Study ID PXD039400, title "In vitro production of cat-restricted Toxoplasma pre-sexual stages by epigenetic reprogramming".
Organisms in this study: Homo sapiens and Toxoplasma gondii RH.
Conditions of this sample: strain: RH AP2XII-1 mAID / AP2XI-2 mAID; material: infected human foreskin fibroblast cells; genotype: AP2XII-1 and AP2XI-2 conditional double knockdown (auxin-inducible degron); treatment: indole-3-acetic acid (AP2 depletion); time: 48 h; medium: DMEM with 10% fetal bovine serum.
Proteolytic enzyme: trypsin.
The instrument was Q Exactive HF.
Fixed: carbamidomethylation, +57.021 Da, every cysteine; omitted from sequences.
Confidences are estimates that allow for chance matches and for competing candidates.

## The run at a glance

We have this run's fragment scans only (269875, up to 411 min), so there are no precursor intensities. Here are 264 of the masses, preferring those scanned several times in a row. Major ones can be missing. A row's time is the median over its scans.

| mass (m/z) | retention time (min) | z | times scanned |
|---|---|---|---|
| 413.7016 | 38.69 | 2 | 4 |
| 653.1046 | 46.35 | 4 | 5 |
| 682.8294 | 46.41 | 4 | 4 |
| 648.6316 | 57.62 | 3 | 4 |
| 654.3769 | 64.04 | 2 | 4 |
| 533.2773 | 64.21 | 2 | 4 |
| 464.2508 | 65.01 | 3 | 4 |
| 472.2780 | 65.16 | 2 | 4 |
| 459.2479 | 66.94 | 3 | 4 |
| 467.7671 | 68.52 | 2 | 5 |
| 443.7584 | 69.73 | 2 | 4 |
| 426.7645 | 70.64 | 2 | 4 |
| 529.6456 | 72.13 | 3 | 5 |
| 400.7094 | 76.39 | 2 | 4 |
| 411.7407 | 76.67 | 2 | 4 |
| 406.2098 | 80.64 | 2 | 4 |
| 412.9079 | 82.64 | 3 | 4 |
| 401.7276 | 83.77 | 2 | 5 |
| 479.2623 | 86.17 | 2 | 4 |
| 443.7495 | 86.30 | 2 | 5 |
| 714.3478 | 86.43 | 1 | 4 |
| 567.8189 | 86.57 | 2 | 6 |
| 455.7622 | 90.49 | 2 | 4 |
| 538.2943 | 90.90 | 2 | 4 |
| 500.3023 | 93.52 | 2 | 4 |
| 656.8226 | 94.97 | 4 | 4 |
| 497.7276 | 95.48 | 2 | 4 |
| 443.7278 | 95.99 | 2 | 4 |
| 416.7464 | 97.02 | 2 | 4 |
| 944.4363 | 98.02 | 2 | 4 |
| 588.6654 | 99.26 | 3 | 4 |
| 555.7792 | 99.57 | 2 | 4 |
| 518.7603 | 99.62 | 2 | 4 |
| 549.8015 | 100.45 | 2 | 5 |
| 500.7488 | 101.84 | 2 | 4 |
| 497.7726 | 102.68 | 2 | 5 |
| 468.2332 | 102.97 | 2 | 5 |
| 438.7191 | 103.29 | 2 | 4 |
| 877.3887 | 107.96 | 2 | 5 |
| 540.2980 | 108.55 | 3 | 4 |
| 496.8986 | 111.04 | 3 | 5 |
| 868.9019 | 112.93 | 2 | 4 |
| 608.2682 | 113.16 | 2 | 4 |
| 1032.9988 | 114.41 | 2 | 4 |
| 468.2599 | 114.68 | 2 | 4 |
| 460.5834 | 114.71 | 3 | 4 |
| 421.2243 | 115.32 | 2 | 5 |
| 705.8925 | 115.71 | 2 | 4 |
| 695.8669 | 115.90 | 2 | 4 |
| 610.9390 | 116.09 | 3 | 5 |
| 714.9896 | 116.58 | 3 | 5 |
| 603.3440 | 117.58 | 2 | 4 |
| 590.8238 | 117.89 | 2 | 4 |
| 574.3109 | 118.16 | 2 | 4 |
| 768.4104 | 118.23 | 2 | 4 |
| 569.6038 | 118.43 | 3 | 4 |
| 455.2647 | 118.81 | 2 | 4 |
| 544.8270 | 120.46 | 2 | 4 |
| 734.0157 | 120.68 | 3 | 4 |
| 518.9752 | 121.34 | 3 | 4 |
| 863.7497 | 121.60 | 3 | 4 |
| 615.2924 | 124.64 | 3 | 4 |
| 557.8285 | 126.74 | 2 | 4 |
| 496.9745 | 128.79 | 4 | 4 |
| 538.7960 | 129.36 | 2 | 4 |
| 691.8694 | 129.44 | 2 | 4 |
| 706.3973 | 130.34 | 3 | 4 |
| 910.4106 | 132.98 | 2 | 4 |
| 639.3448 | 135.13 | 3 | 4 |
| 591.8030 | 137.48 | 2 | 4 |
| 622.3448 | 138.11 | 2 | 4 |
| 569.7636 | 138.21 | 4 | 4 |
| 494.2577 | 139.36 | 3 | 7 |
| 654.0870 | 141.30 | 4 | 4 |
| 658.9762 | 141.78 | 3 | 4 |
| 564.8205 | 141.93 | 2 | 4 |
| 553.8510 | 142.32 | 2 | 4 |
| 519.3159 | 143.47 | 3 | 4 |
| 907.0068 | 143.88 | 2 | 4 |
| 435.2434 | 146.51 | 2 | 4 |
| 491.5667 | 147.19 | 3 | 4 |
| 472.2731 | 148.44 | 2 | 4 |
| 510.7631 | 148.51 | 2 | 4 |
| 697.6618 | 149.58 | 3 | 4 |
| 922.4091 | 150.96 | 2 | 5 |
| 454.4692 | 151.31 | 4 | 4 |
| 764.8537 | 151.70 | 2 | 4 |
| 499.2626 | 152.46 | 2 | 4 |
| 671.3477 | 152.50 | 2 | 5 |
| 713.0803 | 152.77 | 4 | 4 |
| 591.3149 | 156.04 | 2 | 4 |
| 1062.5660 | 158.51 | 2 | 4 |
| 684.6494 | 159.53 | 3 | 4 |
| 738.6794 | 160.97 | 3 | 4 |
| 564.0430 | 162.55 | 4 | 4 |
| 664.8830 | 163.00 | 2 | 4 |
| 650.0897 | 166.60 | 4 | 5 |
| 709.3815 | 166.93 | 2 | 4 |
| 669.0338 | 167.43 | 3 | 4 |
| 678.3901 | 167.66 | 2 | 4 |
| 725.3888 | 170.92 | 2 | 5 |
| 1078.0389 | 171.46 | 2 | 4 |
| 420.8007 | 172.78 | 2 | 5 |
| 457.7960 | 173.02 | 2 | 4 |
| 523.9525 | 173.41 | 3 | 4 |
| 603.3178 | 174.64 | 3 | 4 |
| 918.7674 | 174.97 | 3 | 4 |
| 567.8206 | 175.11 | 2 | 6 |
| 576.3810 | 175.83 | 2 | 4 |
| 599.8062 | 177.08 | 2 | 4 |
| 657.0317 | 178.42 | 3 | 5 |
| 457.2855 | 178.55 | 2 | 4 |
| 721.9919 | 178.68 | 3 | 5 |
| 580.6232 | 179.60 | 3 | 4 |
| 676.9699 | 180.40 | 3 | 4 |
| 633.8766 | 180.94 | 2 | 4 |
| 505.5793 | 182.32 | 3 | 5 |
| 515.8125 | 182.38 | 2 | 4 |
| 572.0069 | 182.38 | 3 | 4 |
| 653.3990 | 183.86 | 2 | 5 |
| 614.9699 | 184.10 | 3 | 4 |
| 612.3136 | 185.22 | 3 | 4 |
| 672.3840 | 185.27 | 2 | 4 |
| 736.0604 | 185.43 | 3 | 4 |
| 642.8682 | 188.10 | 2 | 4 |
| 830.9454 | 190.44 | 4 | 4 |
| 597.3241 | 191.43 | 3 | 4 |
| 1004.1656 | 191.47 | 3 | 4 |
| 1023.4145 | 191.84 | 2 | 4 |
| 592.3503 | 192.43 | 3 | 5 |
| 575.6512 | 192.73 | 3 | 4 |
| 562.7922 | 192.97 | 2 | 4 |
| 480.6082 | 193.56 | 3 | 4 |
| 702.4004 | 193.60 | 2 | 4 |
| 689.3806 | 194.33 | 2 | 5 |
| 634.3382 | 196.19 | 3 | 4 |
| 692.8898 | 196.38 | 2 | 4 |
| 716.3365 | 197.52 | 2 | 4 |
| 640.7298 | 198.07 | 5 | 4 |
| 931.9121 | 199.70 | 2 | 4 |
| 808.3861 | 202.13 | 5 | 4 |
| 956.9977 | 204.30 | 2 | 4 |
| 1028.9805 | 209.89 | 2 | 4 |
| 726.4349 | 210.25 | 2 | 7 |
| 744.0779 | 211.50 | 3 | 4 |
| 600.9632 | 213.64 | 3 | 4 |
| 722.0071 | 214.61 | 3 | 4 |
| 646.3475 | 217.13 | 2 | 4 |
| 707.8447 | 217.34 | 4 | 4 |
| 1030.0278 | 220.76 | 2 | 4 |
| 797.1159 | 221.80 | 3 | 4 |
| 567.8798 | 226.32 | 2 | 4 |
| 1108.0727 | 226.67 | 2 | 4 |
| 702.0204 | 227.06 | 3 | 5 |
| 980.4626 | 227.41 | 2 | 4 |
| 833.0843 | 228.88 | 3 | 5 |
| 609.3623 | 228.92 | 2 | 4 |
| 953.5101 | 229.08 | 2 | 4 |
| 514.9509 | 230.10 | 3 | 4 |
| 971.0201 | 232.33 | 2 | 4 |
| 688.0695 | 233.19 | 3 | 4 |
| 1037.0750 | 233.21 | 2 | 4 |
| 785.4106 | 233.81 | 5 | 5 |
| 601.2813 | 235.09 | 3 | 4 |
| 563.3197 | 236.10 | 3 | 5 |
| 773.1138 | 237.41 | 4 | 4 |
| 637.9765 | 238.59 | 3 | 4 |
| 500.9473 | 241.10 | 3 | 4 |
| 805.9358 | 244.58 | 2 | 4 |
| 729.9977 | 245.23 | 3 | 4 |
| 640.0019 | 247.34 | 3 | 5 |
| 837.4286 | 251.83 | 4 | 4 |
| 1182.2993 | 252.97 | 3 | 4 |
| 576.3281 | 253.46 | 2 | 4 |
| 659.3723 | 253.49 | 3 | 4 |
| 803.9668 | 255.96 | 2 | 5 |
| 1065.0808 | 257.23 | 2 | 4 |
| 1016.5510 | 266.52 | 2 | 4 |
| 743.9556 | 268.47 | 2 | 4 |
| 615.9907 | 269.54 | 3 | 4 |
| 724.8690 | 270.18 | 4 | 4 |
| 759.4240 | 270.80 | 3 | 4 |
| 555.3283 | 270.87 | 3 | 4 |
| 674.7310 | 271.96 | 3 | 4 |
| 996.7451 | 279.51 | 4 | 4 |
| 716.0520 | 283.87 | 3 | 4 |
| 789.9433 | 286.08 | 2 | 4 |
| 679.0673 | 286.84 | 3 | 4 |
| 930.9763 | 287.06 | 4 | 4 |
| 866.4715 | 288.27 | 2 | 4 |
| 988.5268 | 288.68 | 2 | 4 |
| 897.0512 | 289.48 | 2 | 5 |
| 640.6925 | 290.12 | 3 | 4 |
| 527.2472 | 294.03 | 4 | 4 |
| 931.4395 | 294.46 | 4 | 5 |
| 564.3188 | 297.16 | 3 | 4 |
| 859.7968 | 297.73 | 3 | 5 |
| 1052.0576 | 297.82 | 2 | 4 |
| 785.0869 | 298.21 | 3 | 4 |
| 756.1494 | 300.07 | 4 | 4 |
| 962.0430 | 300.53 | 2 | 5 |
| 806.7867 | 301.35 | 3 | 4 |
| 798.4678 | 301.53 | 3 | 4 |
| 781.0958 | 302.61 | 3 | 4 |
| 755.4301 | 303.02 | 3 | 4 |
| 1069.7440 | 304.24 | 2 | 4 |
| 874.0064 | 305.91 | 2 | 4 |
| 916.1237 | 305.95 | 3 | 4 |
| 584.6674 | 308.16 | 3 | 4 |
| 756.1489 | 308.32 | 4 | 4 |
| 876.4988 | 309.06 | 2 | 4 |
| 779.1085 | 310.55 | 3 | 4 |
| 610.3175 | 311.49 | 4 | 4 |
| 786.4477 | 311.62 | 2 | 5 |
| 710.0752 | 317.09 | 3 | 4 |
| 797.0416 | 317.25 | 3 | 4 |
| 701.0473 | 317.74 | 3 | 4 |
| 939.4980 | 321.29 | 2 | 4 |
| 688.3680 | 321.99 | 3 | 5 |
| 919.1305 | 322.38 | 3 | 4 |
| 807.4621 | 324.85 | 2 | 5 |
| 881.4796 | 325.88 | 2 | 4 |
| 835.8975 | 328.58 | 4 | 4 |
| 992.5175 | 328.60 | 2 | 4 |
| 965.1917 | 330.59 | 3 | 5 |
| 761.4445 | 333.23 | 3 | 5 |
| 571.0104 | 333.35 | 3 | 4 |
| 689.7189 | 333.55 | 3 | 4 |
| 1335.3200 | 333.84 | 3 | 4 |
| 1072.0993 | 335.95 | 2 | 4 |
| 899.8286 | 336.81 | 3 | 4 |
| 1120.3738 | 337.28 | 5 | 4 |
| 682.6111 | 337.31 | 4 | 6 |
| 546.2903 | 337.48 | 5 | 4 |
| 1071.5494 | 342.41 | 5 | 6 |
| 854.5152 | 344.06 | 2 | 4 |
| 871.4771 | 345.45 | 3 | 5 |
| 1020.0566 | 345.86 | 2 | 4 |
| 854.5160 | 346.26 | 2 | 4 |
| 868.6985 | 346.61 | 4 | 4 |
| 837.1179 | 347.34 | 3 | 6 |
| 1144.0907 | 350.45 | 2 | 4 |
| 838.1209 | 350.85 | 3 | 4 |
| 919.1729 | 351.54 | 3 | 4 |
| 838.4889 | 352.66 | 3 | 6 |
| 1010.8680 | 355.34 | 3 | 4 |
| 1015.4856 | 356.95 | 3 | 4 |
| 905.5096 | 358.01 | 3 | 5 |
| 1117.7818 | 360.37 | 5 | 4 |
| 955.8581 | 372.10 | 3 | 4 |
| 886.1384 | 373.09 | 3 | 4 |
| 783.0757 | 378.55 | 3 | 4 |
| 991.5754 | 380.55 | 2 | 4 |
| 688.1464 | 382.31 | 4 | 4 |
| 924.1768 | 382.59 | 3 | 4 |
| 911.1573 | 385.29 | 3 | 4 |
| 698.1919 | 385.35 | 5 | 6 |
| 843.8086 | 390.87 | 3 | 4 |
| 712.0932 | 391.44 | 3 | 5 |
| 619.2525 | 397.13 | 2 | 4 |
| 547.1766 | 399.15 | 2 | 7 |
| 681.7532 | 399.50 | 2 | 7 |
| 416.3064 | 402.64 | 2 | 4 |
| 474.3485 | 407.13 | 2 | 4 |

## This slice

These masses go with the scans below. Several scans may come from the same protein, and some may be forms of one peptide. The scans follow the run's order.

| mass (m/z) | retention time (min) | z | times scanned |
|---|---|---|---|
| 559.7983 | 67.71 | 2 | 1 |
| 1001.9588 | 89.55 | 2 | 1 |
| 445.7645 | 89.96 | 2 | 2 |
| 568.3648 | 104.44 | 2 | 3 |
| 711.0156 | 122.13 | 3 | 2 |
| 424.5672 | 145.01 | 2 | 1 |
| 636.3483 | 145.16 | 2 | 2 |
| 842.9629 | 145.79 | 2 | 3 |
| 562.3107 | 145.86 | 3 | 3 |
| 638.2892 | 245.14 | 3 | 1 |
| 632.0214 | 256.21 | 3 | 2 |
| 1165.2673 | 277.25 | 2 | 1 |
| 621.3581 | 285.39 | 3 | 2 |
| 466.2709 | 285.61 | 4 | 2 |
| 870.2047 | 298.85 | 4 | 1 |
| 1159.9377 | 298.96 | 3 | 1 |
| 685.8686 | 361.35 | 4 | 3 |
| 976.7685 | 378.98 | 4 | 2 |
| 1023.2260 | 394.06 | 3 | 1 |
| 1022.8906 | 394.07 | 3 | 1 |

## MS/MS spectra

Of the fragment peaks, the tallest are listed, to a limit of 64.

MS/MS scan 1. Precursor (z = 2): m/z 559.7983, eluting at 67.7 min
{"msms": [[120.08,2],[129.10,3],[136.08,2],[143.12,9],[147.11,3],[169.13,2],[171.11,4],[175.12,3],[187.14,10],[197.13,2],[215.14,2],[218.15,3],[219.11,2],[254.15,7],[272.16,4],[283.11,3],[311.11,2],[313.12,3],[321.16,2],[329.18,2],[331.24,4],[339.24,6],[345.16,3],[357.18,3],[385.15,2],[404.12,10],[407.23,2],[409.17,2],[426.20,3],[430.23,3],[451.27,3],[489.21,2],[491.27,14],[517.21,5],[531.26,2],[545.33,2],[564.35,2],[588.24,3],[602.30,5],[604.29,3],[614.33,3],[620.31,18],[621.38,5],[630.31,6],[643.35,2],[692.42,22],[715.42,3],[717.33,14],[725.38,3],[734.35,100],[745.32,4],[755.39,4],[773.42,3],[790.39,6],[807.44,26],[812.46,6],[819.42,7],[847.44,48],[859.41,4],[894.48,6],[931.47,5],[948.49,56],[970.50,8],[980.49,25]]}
Peptide: GLTINECLAK (confidence 99%)
Protein: Citrate synthase (BN1205_015900, B9Q5A3, Toxoplasma gondii)
Ion assignments:
ion	m/z
y1	147.11
y2	218.15
y3	331.24
y4	491.27
y5	620.31
y6	734.35
y7	847.44
y8	948.49
b2	171.11
b3	272.16
y1-H2O	129.10
y5-H2O	602.30
y6-NH3	717.33
b3-H2O	254.15
a2	143.12
int. LT-CO	187.14
int. LT-H2O	197.13
int. LT	215.14
int. TIN	329.18
int. CLA	345.16
int. INE	357.18
int. NEC	404.12
int. INEC	517.21

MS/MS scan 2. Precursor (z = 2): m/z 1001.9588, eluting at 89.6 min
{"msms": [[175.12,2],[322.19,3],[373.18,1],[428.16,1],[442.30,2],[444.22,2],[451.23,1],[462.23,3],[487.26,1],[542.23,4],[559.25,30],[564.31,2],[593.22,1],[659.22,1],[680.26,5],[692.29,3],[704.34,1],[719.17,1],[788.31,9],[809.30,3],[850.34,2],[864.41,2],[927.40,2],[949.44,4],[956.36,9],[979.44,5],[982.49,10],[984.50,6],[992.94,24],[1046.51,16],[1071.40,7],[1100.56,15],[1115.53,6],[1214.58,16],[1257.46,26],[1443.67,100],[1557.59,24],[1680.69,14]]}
Peptide: not identified

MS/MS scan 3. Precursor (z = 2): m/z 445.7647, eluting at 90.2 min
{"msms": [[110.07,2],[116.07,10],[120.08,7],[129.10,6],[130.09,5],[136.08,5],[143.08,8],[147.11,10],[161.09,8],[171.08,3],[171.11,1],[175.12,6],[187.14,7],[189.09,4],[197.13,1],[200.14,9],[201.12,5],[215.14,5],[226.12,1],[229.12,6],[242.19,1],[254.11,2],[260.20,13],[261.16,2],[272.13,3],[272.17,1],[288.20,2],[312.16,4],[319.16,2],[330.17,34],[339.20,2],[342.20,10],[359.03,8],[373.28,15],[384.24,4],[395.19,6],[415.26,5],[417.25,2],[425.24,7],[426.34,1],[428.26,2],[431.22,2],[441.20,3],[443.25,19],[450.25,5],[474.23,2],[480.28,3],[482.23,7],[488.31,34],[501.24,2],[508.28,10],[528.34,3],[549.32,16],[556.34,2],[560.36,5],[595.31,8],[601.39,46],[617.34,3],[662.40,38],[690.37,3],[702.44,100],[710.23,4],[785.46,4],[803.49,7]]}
Peptide: STTLDLLK (confidence 99%)
Protein: Citrate synthase (BN1205_015900, B9Q5A3, Toxoplasma gondii)
Ion assignments:
ion	m/z
y1	147.11
y2	260.20
y3	373.28
y4	488.31
y5	601.39
y6	702.44
y7	803.49
b2	189.09
y1-H2O	129.10
y1-NH3	130.09
y2-H2O	242.19
b2-H2O	171.08
b3-H2O	272.13
a2	161.09
int. TL-CO	187.14
int. TL-H2O	197.13
int. LD-CO	201.12
int. TL	215.14
int. LD	229.12
int. TLD-H2O	312.16
int. TLD	330.17
int. LDL	342.20
int. TTLD	431.22
int. TLDL	443.25

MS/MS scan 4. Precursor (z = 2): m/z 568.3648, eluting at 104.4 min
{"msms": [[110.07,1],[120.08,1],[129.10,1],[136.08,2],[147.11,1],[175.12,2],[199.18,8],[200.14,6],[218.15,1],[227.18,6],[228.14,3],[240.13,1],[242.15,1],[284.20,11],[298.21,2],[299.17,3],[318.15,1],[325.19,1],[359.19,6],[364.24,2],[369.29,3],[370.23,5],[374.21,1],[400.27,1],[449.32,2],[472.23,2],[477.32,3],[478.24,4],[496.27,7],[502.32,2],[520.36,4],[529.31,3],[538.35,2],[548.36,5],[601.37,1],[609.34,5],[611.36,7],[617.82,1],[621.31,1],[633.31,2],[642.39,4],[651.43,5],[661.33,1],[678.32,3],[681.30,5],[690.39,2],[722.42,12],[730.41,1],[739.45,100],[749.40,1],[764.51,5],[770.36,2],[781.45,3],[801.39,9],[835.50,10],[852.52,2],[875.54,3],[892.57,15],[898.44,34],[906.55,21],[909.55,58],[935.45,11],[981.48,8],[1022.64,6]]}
Peptide: ILGLPIERPK (confidence 99%)
Protein: Citrate synthase (BN1205_015900, B9Q5A3, Toxoplasma gondii)
Ion assignments:
ion	m/z
y1	147.11
y3	400.27
y4	529.31
y5	642.39
y6	739.45
y6^2	370.23
y8	909.55
y9	1022.64
b2	227.18
b3	284.20
y1-H2O	129.10
y6-NH3	722.42
y7-NH3	835.50
b8-NH3	875.54
a2	199.18

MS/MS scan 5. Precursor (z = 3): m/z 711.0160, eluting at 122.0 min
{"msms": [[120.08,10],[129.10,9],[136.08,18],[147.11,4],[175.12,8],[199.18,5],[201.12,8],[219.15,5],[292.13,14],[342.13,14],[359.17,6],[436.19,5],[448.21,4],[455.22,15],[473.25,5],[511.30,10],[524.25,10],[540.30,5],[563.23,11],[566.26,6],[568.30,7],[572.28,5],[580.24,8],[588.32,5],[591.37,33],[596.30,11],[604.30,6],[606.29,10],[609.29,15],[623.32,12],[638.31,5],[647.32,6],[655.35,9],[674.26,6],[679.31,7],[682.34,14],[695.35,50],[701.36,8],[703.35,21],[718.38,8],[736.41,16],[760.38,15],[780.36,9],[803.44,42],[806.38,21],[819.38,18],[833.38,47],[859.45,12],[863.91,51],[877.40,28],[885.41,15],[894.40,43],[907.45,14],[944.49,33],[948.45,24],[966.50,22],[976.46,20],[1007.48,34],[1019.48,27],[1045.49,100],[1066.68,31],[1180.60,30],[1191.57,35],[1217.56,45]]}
Peptide: EHGTVVISEATLNTVCGGMR (confidence 90%)
Protein: Citrate synthase (BN1205_015900, B9Q5A3, Toxoplasma gondii)
Ion assignments:
ion	m/z
y1	175.12
y5	580.24
y6	679.31
y7	780.36
y8	894.40
y9	1007.48
b5	524.25
b6	623.32
b7	736.41

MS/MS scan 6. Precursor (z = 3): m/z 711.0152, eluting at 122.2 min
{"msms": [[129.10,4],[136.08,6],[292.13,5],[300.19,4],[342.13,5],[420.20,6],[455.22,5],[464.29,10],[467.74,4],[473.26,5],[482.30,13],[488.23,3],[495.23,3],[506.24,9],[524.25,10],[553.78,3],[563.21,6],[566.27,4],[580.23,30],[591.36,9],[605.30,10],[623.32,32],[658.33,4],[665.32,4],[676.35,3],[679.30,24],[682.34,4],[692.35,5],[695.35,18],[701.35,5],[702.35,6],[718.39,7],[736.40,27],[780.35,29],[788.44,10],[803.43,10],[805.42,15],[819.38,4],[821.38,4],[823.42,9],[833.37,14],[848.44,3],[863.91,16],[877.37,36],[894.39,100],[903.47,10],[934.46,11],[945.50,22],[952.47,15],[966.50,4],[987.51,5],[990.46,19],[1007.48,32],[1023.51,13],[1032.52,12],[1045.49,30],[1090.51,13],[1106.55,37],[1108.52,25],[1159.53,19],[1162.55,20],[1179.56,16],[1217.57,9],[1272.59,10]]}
The same precursor as scan 5 and at about the same time. Recurring here: that scan's b5, b6, b7, y5, y6, y7, y8 and y9.
Peptide: EHGTVVISEATLNTVCGGMR (confidence 99%)
Protein: Citrate synthase (BN1205_015900, B9Q5A3, Toxoplasma gondii)
Ion assignments:
ion	m/z
y4	420.20
y5	580.23
y6	679.30
y7	780.35
y8	894.39
y9	1007.48
y10	1108.52
y11	1179.56
b5	524.25
b6	623.32
b7	736.40
b8	823.42
b9	952.47
b10	1023.51
b13^2	676.35
y5-NH3	563.21
y8-NH3	877.37
y9-NH3	990.46
y9-H2O^2	495.23
y10-H2O	1090.51
y11-NH3	1162.55
b5-H2O	506.24
b6-H2O	605.30
b7-H2O	718.39
b8-H2O	805.42
b9-H2O	934.46
b9-H2O^2	467.74
b11-H2O	1106.55
b11-H2O^2	553.78
int. TVV	300.19

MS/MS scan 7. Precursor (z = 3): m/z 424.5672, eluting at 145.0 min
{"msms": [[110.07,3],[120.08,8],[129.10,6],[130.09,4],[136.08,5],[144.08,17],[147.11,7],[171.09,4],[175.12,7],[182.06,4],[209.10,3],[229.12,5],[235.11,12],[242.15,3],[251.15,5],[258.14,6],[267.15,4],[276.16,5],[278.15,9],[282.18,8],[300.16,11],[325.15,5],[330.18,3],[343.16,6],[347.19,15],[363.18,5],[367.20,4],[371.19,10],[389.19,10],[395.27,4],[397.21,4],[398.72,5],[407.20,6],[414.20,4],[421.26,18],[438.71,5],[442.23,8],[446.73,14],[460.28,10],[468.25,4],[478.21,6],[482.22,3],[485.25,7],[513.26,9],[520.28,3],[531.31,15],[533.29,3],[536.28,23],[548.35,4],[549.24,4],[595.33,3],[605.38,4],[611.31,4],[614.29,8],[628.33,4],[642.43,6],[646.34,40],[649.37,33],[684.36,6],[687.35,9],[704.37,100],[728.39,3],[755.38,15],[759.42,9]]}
Peptide: AAVEAALDALAEK (confidence 99%)
Protein: Citrate synthase (BN1205_015900, B9Q5A3, Toxoplasma gondii)
Ion assignments:
ion	m/z
y1	147.11
y2	276.16
y3	347.19
y4	460.28
y5	531.31
y6	646.34
y7	759.42
b3	242.15
b4	371.19
b5	442.23
y1-H2O	129.10
y1-NH3	130.09
y2-H2O	258.14
y6-H2O	628.33
int. AVE	300.16

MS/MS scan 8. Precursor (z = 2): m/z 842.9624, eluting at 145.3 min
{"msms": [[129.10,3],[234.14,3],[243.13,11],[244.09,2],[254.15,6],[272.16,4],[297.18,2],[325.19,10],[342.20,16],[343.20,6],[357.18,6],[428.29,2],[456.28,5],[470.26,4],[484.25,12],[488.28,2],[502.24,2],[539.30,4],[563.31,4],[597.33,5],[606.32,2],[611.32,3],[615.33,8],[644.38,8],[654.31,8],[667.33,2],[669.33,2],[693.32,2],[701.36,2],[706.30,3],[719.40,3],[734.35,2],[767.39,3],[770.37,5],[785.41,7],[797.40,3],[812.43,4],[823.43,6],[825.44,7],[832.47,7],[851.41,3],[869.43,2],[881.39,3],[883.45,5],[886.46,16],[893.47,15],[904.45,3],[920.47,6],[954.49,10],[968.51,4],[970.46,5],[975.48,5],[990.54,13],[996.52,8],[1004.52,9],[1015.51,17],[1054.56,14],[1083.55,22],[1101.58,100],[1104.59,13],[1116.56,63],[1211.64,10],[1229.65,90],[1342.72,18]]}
Peptide: GLTAILTETSTLHAEK (confidence 99%)
Protein: Citrate synthase (BN1205_015900, B9Q5A3, Toxoplasma gondii)
Ion assignments:
ion	m/z
y4	484.25
y5	597.33
y7	785.41
y8	886.46
y9	1015.51
y10	1116.56
y11	1229.65
y11^2	615.33
y12	1342.72
b3	272.16
b4	343.20
b5	456.28
y1-H2O	129.10
y7-H2O	767.39
y8-NH3	869.43
y11-H2O	1211.64
y11-H2O^2	606.32
b3-H2O	254.15
b4-H2O	325.19
a5	428.29

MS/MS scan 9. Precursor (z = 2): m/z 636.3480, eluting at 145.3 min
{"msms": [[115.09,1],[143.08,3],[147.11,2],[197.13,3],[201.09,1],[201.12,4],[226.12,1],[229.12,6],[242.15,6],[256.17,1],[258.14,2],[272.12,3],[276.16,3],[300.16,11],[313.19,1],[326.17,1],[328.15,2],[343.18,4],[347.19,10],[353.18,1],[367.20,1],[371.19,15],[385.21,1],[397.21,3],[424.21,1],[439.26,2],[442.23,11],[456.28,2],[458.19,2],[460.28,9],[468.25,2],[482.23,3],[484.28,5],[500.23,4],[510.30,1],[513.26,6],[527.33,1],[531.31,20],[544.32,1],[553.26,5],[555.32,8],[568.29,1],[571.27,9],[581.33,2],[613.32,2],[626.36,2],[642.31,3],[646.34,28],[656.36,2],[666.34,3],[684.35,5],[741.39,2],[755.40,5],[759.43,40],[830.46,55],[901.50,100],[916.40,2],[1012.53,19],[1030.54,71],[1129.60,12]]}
The same neutral mass as scan 7, in a different charge state and at about the same time. Recurring here: that scan's b5, y1, y2, y3, y4, y5, y6 and y7.
Peptide: AAVEAALDALAEK (confidence 99%)
Protein: Citrate synthase (BN1205_015900, B9Q5A3, Toxoplasma gondii)
Ion assignments:
ion	m/z
y1	147.11
y2	276.16
y3	347.19
y4	460.28
y5	531.31
y6	646.34
y7	759.43
y8	830.46
y9	901.50
y10	1030.54
y11	1129.60
b2	143.08
b3	242.15
b4	371.19
b5	442.23
b6	513.26
b7	626.36
y2-H2O	258.14
y10-H2O	1012.53
b4-H2O	353.18
a2	115.09
int. EA	201.09
int. VE-CO	201.12
int. VE	229.12
int. AAL	256.17
int. EAA	272.12
int. AVE	300.16
int. EAAL	385.21

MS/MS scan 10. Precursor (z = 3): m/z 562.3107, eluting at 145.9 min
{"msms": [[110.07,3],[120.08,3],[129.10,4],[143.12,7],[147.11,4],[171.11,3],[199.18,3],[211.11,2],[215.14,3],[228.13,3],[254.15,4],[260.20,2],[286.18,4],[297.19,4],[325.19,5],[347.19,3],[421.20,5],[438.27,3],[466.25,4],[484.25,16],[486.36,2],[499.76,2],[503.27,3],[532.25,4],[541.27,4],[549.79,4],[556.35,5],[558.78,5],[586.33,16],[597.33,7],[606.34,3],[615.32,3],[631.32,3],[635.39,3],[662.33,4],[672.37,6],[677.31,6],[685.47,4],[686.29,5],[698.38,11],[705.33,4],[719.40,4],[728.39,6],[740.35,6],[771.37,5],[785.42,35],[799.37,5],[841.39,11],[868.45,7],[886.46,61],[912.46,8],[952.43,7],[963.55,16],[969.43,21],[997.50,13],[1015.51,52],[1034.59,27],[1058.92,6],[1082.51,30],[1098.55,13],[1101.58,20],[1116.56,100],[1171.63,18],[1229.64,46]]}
The same neutral mass as scan 8, at another charge. The peaks in common include scan 8's y4, y5, y7, y8, y9, y10 and y11.
Peptide: GLTAILTETSTLHAEK (confidence 99%)
Protein: Citrate synthase (BN1205_015900, B9Q5A3, Toxoplasma gondii)
Ion assignments:
ion	m/z
y1	147.11
y3	347.19
y4	484.25
y5	597.33
y6	698.38
y7	785.42
y8	886.46
y9	1015.51
y10	1116.56
y10^2	558.78
y11	1229.64
y11^2	615.32
b2	171.11
y1-H2O	129.10
y4-H2O	466.25
y8-H2O	868.45
y9-H2O	997.50
y10-H2O	1098.55
b3-H2O	254.15
b4-H2O	325.19
b5-H2O	438.27
a2	143.12
int. LT	215.14
int. LTA	286.18
imm. H	110.07

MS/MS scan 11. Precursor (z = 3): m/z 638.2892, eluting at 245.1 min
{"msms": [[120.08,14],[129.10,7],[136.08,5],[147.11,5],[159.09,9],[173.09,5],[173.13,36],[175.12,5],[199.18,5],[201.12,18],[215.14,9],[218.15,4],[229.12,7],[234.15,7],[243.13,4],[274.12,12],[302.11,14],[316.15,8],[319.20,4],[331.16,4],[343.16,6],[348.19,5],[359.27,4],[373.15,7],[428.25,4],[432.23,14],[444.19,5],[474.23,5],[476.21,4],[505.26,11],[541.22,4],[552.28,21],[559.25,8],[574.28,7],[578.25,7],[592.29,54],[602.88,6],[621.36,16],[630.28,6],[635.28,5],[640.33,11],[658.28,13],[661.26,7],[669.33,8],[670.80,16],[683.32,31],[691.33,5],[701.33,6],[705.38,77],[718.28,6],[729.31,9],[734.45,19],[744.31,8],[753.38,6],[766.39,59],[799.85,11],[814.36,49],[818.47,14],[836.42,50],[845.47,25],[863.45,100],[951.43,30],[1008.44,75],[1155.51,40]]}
Peptide: SLDWAANFGHMMGFNSK (confidence 99%)
Protein: Citrate synthase (BN1205_015900, B9Q5A3, Toxoplasma gondii)
Ion assignments:
ion	m/z
y1	147.11
y2	234.15
y3	348.19
y5	552.28
y6	683.32
y7	814.36
y8^2	476.21
y9	1008.44
y10	1155.51
y10^2	578.25
y11^2	635.28
y12^2	670.80
b2	201.12
b3	316.15
y1-H2O	129.10
y3-NH3	331.16
a2	173.13
int. DWA	373.15
int. DWAA	444.19
imm. F	120.08
imm. W	159.09

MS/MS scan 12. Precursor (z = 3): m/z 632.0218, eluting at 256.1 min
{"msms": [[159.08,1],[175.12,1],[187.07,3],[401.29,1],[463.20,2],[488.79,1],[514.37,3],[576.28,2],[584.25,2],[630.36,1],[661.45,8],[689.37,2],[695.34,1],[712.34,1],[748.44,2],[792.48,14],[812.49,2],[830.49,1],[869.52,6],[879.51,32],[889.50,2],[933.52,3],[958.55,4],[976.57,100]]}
Peptide: HDLW[Dioxidation]KPALADALSLIAK (confidence 35%)
Protein: Citrate synthase (BN1205_015900, B9Q5A3, Toxoplasma gondii), if the peptide is right
Ion assignments:
ion	m/z
y8	830.49
b4	584.25
b5	712.34
y8-H2O	812.49

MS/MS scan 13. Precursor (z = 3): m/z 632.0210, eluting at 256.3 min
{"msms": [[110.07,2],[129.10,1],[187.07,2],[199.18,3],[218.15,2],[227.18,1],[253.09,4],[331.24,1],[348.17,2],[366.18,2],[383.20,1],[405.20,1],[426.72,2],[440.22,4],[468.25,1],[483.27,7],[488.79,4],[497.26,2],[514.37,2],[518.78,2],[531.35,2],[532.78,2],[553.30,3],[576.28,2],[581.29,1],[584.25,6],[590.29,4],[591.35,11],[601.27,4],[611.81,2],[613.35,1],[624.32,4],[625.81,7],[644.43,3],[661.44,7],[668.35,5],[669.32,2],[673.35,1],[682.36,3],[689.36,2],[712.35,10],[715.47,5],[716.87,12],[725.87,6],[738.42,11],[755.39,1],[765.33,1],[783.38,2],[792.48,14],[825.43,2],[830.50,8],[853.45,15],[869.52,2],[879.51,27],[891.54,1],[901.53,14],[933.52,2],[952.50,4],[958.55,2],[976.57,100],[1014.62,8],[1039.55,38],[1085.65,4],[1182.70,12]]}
Peptide: HDLW[Dioxidation]KPALADALSLIAK (confidence 90%)
Protein: Citrate synthase (BN1205_015900, B9Q5A3, Toxoplasma gondii)
Ion assignments:
ion	m/z
y2	218.15
y3	331.24
y5	531.35
y6	644.43
y7	715.47
y8	830.50
y9	901.53
y10	1014.62
y11	1085.65
y12	1182.70
b2	253.09
b3	366.18
b4	584.25
b5	712.35
b6^2	405.20
b8^2	497.26
b9^2	532.78
b10^2	590.29
b11^2	625.81
b12^2	682.36
b13^2	725.87
y1-H2O	129.10
b3-H2O	348.17
b10-H2O^2	581.29
b12-H2O^2	673.35
b13-H2O^2	716.87
imm. H	110.07

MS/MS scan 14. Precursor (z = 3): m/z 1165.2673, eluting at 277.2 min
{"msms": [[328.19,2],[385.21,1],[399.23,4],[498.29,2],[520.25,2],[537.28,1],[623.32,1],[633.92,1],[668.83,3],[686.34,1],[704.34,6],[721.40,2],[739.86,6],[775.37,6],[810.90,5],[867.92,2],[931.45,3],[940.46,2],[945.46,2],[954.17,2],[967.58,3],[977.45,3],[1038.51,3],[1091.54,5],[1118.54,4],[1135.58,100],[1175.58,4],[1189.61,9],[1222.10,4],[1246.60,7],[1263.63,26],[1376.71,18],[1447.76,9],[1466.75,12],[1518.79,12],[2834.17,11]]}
Peptide: VLDAVPPSTHPMTQLVM[Oxidation]AAAALQPTSELAQAYR (confidence 75%) / VLDAVPPSTHPM[Oxidation]TQLVMAAAALQPTSELAQAYR (confidence 10%)
Protein: Citrate synthase (BN1205_015900, B9Q5A3, Toxoplasma gondii)
Ion assignments for the first candidate:
ion	m/z
y4	537.28
y6	721.40
y9	1038.51
y10	1135.58
y11	1263.63
y12	1376.71
y13	1447.76
y14	1518.79
b3	328.19
b4	399.23
b5	498.29
b12^2	623.32
y4-NH3	520.25
y10-NH3	1118.54
y11-NH3	1246.60
y18-NH3^2	945.46

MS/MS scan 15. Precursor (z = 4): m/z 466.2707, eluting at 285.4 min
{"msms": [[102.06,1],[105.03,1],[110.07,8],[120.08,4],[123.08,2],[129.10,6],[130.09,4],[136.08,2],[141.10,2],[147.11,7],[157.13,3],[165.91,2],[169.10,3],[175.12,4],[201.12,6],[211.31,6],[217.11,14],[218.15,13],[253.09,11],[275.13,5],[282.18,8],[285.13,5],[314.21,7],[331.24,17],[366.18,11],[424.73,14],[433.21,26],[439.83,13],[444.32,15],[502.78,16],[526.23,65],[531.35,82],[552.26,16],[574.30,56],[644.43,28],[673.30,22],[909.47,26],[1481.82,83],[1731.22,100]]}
Against scan 13, the neutral mass is about 31.99 Da lighter. The peaks in common include that scan's b2, b3, y2, y3, y5 and y6. Shifted by that mass, divided by the ion's charge: scan 13's b4 to 552.26, b10^2 to 574.30.
Peptide: HDLWKPALADALSLIAK (confidence 99%)
Protein: Citrate synthase (BN1205_015900, B9Q5A3, Toxoplasma gondii)
Ion assignments:
ion	m/z
y1	147.11
y2	218.15
y3	331.24
y4	444.32
y5	531.35
y6	644.43
b2	253.09
b3	366.18
b4	552.26
b7^2	424.73
b10^2	574.30
y1-H2O	129.10
y1-NH3	130.09
y2-NH3	201.12
y3-NH3	314.21
int. PA-CO	141.10
int. PA	169.10
int. PAL	282.18
imm. H	110.07

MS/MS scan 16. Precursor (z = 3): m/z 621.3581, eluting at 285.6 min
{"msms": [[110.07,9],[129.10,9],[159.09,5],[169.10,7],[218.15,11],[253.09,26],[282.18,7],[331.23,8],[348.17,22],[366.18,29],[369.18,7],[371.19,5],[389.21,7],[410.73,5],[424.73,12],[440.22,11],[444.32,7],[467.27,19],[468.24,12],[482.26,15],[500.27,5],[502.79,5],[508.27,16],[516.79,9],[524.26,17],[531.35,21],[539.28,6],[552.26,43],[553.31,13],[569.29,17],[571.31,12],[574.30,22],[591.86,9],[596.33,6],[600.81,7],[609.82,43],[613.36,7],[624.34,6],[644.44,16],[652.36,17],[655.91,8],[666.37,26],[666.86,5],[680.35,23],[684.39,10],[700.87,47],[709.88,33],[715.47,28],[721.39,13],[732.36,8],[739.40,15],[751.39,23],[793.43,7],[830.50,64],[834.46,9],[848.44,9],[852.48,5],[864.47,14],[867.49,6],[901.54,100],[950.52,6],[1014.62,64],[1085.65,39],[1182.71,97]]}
The same neutral mass as scan 15, at another charge and at about the same time. Recurring here: scan 15's b4, b7^2, b10^2, y2, y3, y4, y5 and y6.
Peptide: HDLWKPALADALSLIAK (confidence 99%)
Protein: Citrate synthase (BN1205_015900, B9Q5A3, Toxoplasma gondii)
Ion assignments:
ion	m/z
y2	218.15
y3	331.23
y4	444.32
y5	531.35
y6	644.44
y7	715.47
y8	830.50
y9	901.54
y10	1014.62
y11	1085.65
y12	1182.71
y12^2	591.86
y13^2	655.91
b2	253.09
b3	366.18
b4	552.26
b5	680.35
b6^2	389.21
b7	848.44
b7^2	424.73
b9^2	516.79
b10^2	574.30
b11^2	609.82
b13^2	709.88
y1-H2O	129.10
b3-H2O	348.17
b9-NH3^2	508.27
b11-H2O^2	600.81
b13-H2O^2	700.87
a4	524.26
int. PA	169.10
int. PAL	282.18
int. ALAD	371.19
int. PALAD	468.24
int. PALADA	539.28
imm. H	110.07
imm. W	159.09

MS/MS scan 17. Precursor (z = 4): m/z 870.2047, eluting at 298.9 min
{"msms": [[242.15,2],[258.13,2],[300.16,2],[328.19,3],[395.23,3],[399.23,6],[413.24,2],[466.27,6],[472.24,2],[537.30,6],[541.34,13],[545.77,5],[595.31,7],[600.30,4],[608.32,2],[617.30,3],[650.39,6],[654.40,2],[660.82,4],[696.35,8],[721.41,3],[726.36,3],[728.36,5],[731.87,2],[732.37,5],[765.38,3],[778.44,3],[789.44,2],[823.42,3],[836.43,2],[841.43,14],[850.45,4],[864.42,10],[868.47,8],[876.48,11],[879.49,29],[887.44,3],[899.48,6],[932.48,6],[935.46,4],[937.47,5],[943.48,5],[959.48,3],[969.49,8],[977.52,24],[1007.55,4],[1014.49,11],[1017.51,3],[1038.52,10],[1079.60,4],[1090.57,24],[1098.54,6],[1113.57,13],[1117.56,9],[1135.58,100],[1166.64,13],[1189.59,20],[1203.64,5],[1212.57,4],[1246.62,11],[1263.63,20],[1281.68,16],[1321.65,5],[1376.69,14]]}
Peptide: VLDAVPPSTHPMTQLVMAAAALQPTSELAQAYR (confidence 90%)
Protein: Citrate synthase (BN1205_015900, B9Q5A3, Toxoplasma gondii)
Ion assignments:
ion	m/z
y5	608.32
y6	721.41
y7	850.45
y8	937.47
y9	1038.52
y10	1135.58
y11	1263.63
b3	328.19
b4	399.23
y10-H2O	1117.56
y11-NH3	1246.62
y17-H2O^2	887.44
int. LDA	300.16

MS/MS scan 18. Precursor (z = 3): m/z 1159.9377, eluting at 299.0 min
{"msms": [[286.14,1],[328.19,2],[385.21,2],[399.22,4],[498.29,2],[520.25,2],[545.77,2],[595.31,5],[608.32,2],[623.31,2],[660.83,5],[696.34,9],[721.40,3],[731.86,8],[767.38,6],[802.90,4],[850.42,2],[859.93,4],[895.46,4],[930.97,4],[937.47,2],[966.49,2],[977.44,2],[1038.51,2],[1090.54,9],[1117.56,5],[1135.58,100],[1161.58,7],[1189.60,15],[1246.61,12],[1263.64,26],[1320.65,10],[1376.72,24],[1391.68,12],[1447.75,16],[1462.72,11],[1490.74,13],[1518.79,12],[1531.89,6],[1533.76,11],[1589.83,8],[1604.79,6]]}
The same neutral mass as scan 17, at another charge and at about the same time. Recurring here: scan 17's b3, b4, y5, y6, y8, y9, y10 and y11.
Peptide: VLDAVPPSTHPMTQLVMAAAALQPTSELAQAYR (confidence 90%)
Protein: Citrate synthase (BN1205_015900, B9Q5A3, Toxoplasma gondii)
Ion assignments:
ion	m/z
y5	608.32
y6	721.40
y8	937.47
y9	1038.51
y10	1135.58
y11	1263.64
y12	1376.72
y13	1447.75
y14	1518.79
y15	1589.83
y28^2	1490.74
b3	328.19
b4	399.22
b5	498.29
b12^2	623.31
y4-NH3	520.25
y10-H2O	1117.56
y11-NH3	1246.61
int. DAV	286.14

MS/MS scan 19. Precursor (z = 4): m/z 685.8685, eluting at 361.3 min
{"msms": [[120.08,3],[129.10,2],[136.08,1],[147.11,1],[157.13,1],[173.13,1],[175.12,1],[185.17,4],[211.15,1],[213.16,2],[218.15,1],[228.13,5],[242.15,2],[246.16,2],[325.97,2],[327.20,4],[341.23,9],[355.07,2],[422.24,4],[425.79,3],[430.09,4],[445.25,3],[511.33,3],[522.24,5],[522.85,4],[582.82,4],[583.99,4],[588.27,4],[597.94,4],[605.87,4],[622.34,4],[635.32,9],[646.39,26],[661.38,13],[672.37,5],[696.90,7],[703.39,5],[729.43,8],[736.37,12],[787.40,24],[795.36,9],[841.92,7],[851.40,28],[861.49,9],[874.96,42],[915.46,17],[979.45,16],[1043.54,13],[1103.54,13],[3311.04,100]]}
Peptide: LVNLYGLLHGLQAAVAQQDTLM[Oxidation]EAR (confidence 90%)
Protein: Rho guanine nucleotide exchange factor 2 (ARHGEF2, Q92974, Homo sapiens)
Ion assignments:
ion	m/z
y1	175.12
y2	246.16
y4	522.24
y5	635.32
y6	736.37
y7	851.40
y8	979.45
b2	213.16
b3	327.20
b12^2	661.38
b13^2	696.90
y6-CH4SO	672.37
y7-CH4SO	787.40
a2	185.17
int. AAV	242.15
imm. Y	136.08

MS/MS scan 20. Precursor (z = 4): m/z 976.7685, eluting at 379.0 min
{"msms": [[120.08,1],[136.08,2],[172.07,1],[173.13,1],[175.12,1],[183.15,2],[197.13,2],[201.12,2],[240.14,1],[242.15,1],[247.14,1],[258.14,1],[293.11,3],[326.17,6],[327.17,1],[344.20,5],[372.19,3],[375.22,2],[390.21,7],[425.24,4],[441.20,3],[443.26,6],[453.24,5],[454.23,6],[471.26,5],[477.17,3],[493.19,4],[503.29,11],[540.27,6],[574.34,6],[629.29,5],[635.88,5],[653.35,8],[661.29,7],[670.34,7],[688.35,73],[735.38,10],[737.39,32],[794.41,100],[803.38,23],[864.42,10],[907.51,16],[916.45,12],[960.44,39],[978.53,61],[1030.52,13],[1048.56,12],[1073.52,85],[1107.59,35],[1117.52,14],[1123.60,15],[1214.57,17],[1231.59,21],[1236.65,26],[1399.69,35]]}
Peptide: SLGNVIDPLDVIYGISLQGLHNQLLNSNLDPSEVEK (confidence 90%)
Protein: Valine--tRNA ligase (VARS1, P26640, Homo sapiens)
Ion assignments:
ion	m/z
y3	375.22
y6	688.35
y7	803.38
y8	916.45
y9	1030.52
y10	1117.52
y11	1231.59
y30^3	1107.59
b2	201.12
b3	258.14
b4	372.19
b5	471.26
b11	1123.60
y6-H2O	670.34
y11-NH3	1214.57
b3-H2O	240.14
b5-H2O	453.24
b5-NH3	454.23
a2	173.13
a4	344.20
int. IDP	326.17
int. VIDP	425.24
int. DPLD	441.20
imm. Y	136.08

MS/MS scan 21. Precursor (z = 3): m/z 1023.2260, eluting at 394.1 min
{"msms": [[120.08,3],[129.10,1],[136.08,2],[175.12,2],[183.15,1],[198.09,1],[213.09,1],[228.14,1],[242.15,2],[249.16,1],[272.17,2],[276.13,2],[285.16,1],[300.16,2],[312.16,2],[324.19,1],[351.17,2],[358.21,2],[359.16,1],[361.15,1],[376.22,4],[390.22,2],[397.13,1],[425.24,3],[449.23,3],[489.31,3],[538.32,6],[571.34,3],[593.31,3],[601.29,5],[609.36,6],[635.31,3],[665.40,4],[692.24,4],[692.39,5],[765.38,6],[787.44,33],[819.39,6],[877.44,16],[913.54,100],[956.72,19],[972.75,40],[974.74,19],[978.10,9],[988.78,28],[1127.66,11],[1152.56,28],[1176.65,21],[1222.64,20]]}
Peptide: YLKDDELFQLLNVAYNTIPDVLLATGK isolated at M+1 (confidence 85%)
Protein: Citrate synthase (BN1205_015900, B9Q5A3, Toxoplasma gondii)
Ion assignments:
ion	m/z
y4	376.22
y5	489.31
y9	913.54
y11	1127.66
b5	635.31
b7	877.44
b9	1152.56
y1-H2O	129.10
y4-H2O	358.21
a2	249.16
int. NVA	285.16
int. PDV	312.16
int. KDD	359.16
int. IPDV	425.24
int. PDVLLA	609.36
imm. F	120.08
imm. Y	136.08

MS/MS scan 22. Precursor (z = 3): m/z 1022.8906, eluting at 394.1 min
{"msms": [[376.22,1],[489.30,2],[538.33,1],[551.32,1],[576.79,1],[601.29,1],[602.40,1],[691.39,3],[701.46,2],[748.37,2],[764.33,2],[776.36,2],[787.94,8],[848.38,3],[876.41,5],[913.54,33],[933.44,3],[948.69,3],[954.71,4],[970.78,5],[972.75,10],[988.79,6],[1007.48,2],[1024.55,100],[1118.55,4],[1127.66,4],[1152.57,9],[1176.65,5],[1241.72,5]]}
Peptide: YLKDDELFQLLNVAYNTIPDVLLATGK (confidence 90%)
Protein: Citrate synthase (BN1205_015900, B9Q5A3, Toxoplasma gondii)
Ion assignments:
ion	m/z
y4	376.22
y5	489.30
y6	602.40
y7	701.46
y9	913.54
y11	1127.66
y12	1241.72
y15^2	787.94
b6	764.33
b9	1152.57
b9^2	576.79
b8-NH3	1007.48

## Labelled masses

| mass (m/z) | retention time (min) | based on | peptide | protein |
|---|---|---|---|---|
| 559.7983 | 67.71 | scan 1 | GLTINECLAK | Citrate synthase (B9Q5A3) |
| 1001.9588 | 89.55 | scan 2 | unknown | - |
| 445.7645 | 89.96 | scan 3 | STTLDLLK | Citrate synthase (B9Q5A3) |
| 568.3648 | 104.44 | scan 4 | ILGLPIERPK | Citrate synthase (B9Q5A3) |
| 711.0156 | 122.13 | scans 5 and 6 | EHGTVVISEATLNTVCGGMR | Citrate synthase (B9Q5A3) |
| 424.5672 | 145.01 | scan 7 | AAVEAALDALAEK | Citrate synthase (B9Q5A3) |
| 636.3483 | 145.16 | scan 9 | AAVEAALDALAEK | Citrate synthase (B9Q5A3) |
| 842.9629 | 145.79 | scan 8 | GLTAILTETSTLHAEK | Citrate synthase (B9Q5A3) |
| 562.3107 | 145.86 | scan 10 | GLTAILTETSTLHAEK | Citrate synthase (B9Q5A3) |
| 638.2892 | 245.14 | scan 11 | SLDWAANFGHMMGFNSK | Citrate synthase (B9Q5A3) |
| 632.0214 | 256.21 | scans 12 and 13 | HDLW[Dioxidation]KPALADALSLIAK | Citrate synthase (B9Q5A3) |
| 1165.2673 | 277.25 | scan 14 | VLDAVPPSTHPMTQLVM[Oxidation]AAAALQPTSELAQAYR (site uncertain) | Citrate synthase (B9Q5A3) |
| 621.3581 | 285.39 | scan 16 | HDLWKPALADALSLIAK | Citrate synthase (B9Q5A3) |
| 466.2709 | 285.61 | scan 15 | HDLWKPALADALSLIAK | Citrate synthase (B9Q5A3) |
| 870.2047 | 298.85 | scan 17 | VLDAVPPSTHPMTQLVMAAAALQPTSELAQAYR | Citrate synthase (B9Q5A3) |
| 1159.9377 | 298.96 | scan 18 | VLDAVPPSTHPMTQLVMAAAALQPTSELAQAYR | Citrate synthase (B9Q5A3) |
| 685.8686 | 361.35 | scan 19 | LVNLYGLLHGLQAAVAQQDTLM[Oxidation]EAR | ARHGEF2 |
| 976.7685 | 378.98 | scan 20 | SLGNVIDPLDVIYGISLQGLHNQLLNSNLDPSEVEK | VARS1 |
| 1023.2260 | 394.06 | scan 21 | YLKDDELFQLLNVAYNTIPDVLLATGK isolated at M+1 | Citrate synthase (B9Q5A3) |
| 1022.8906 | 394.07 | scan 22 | YLKDDELFQLLNVAYNTIPDVLLATGK | Citrate synthase (B9Q5A3) |

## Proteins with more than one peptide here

- Scans 1, 3, 4, 5, 6, 7, 8, 9, 10, 11, 13, 14, 15, 16, 17, 18, 21 and 22: 10 peptides of Citrate synthase (BN1205_015900, B9Q5A3, Toxoplasma gondii). These scans cover residues 105-117, 135-170, 176-185, 246-278, 285-301, 325-341, 460-486 and 534-551 of its 560 residues. Scan 12 may belong here too.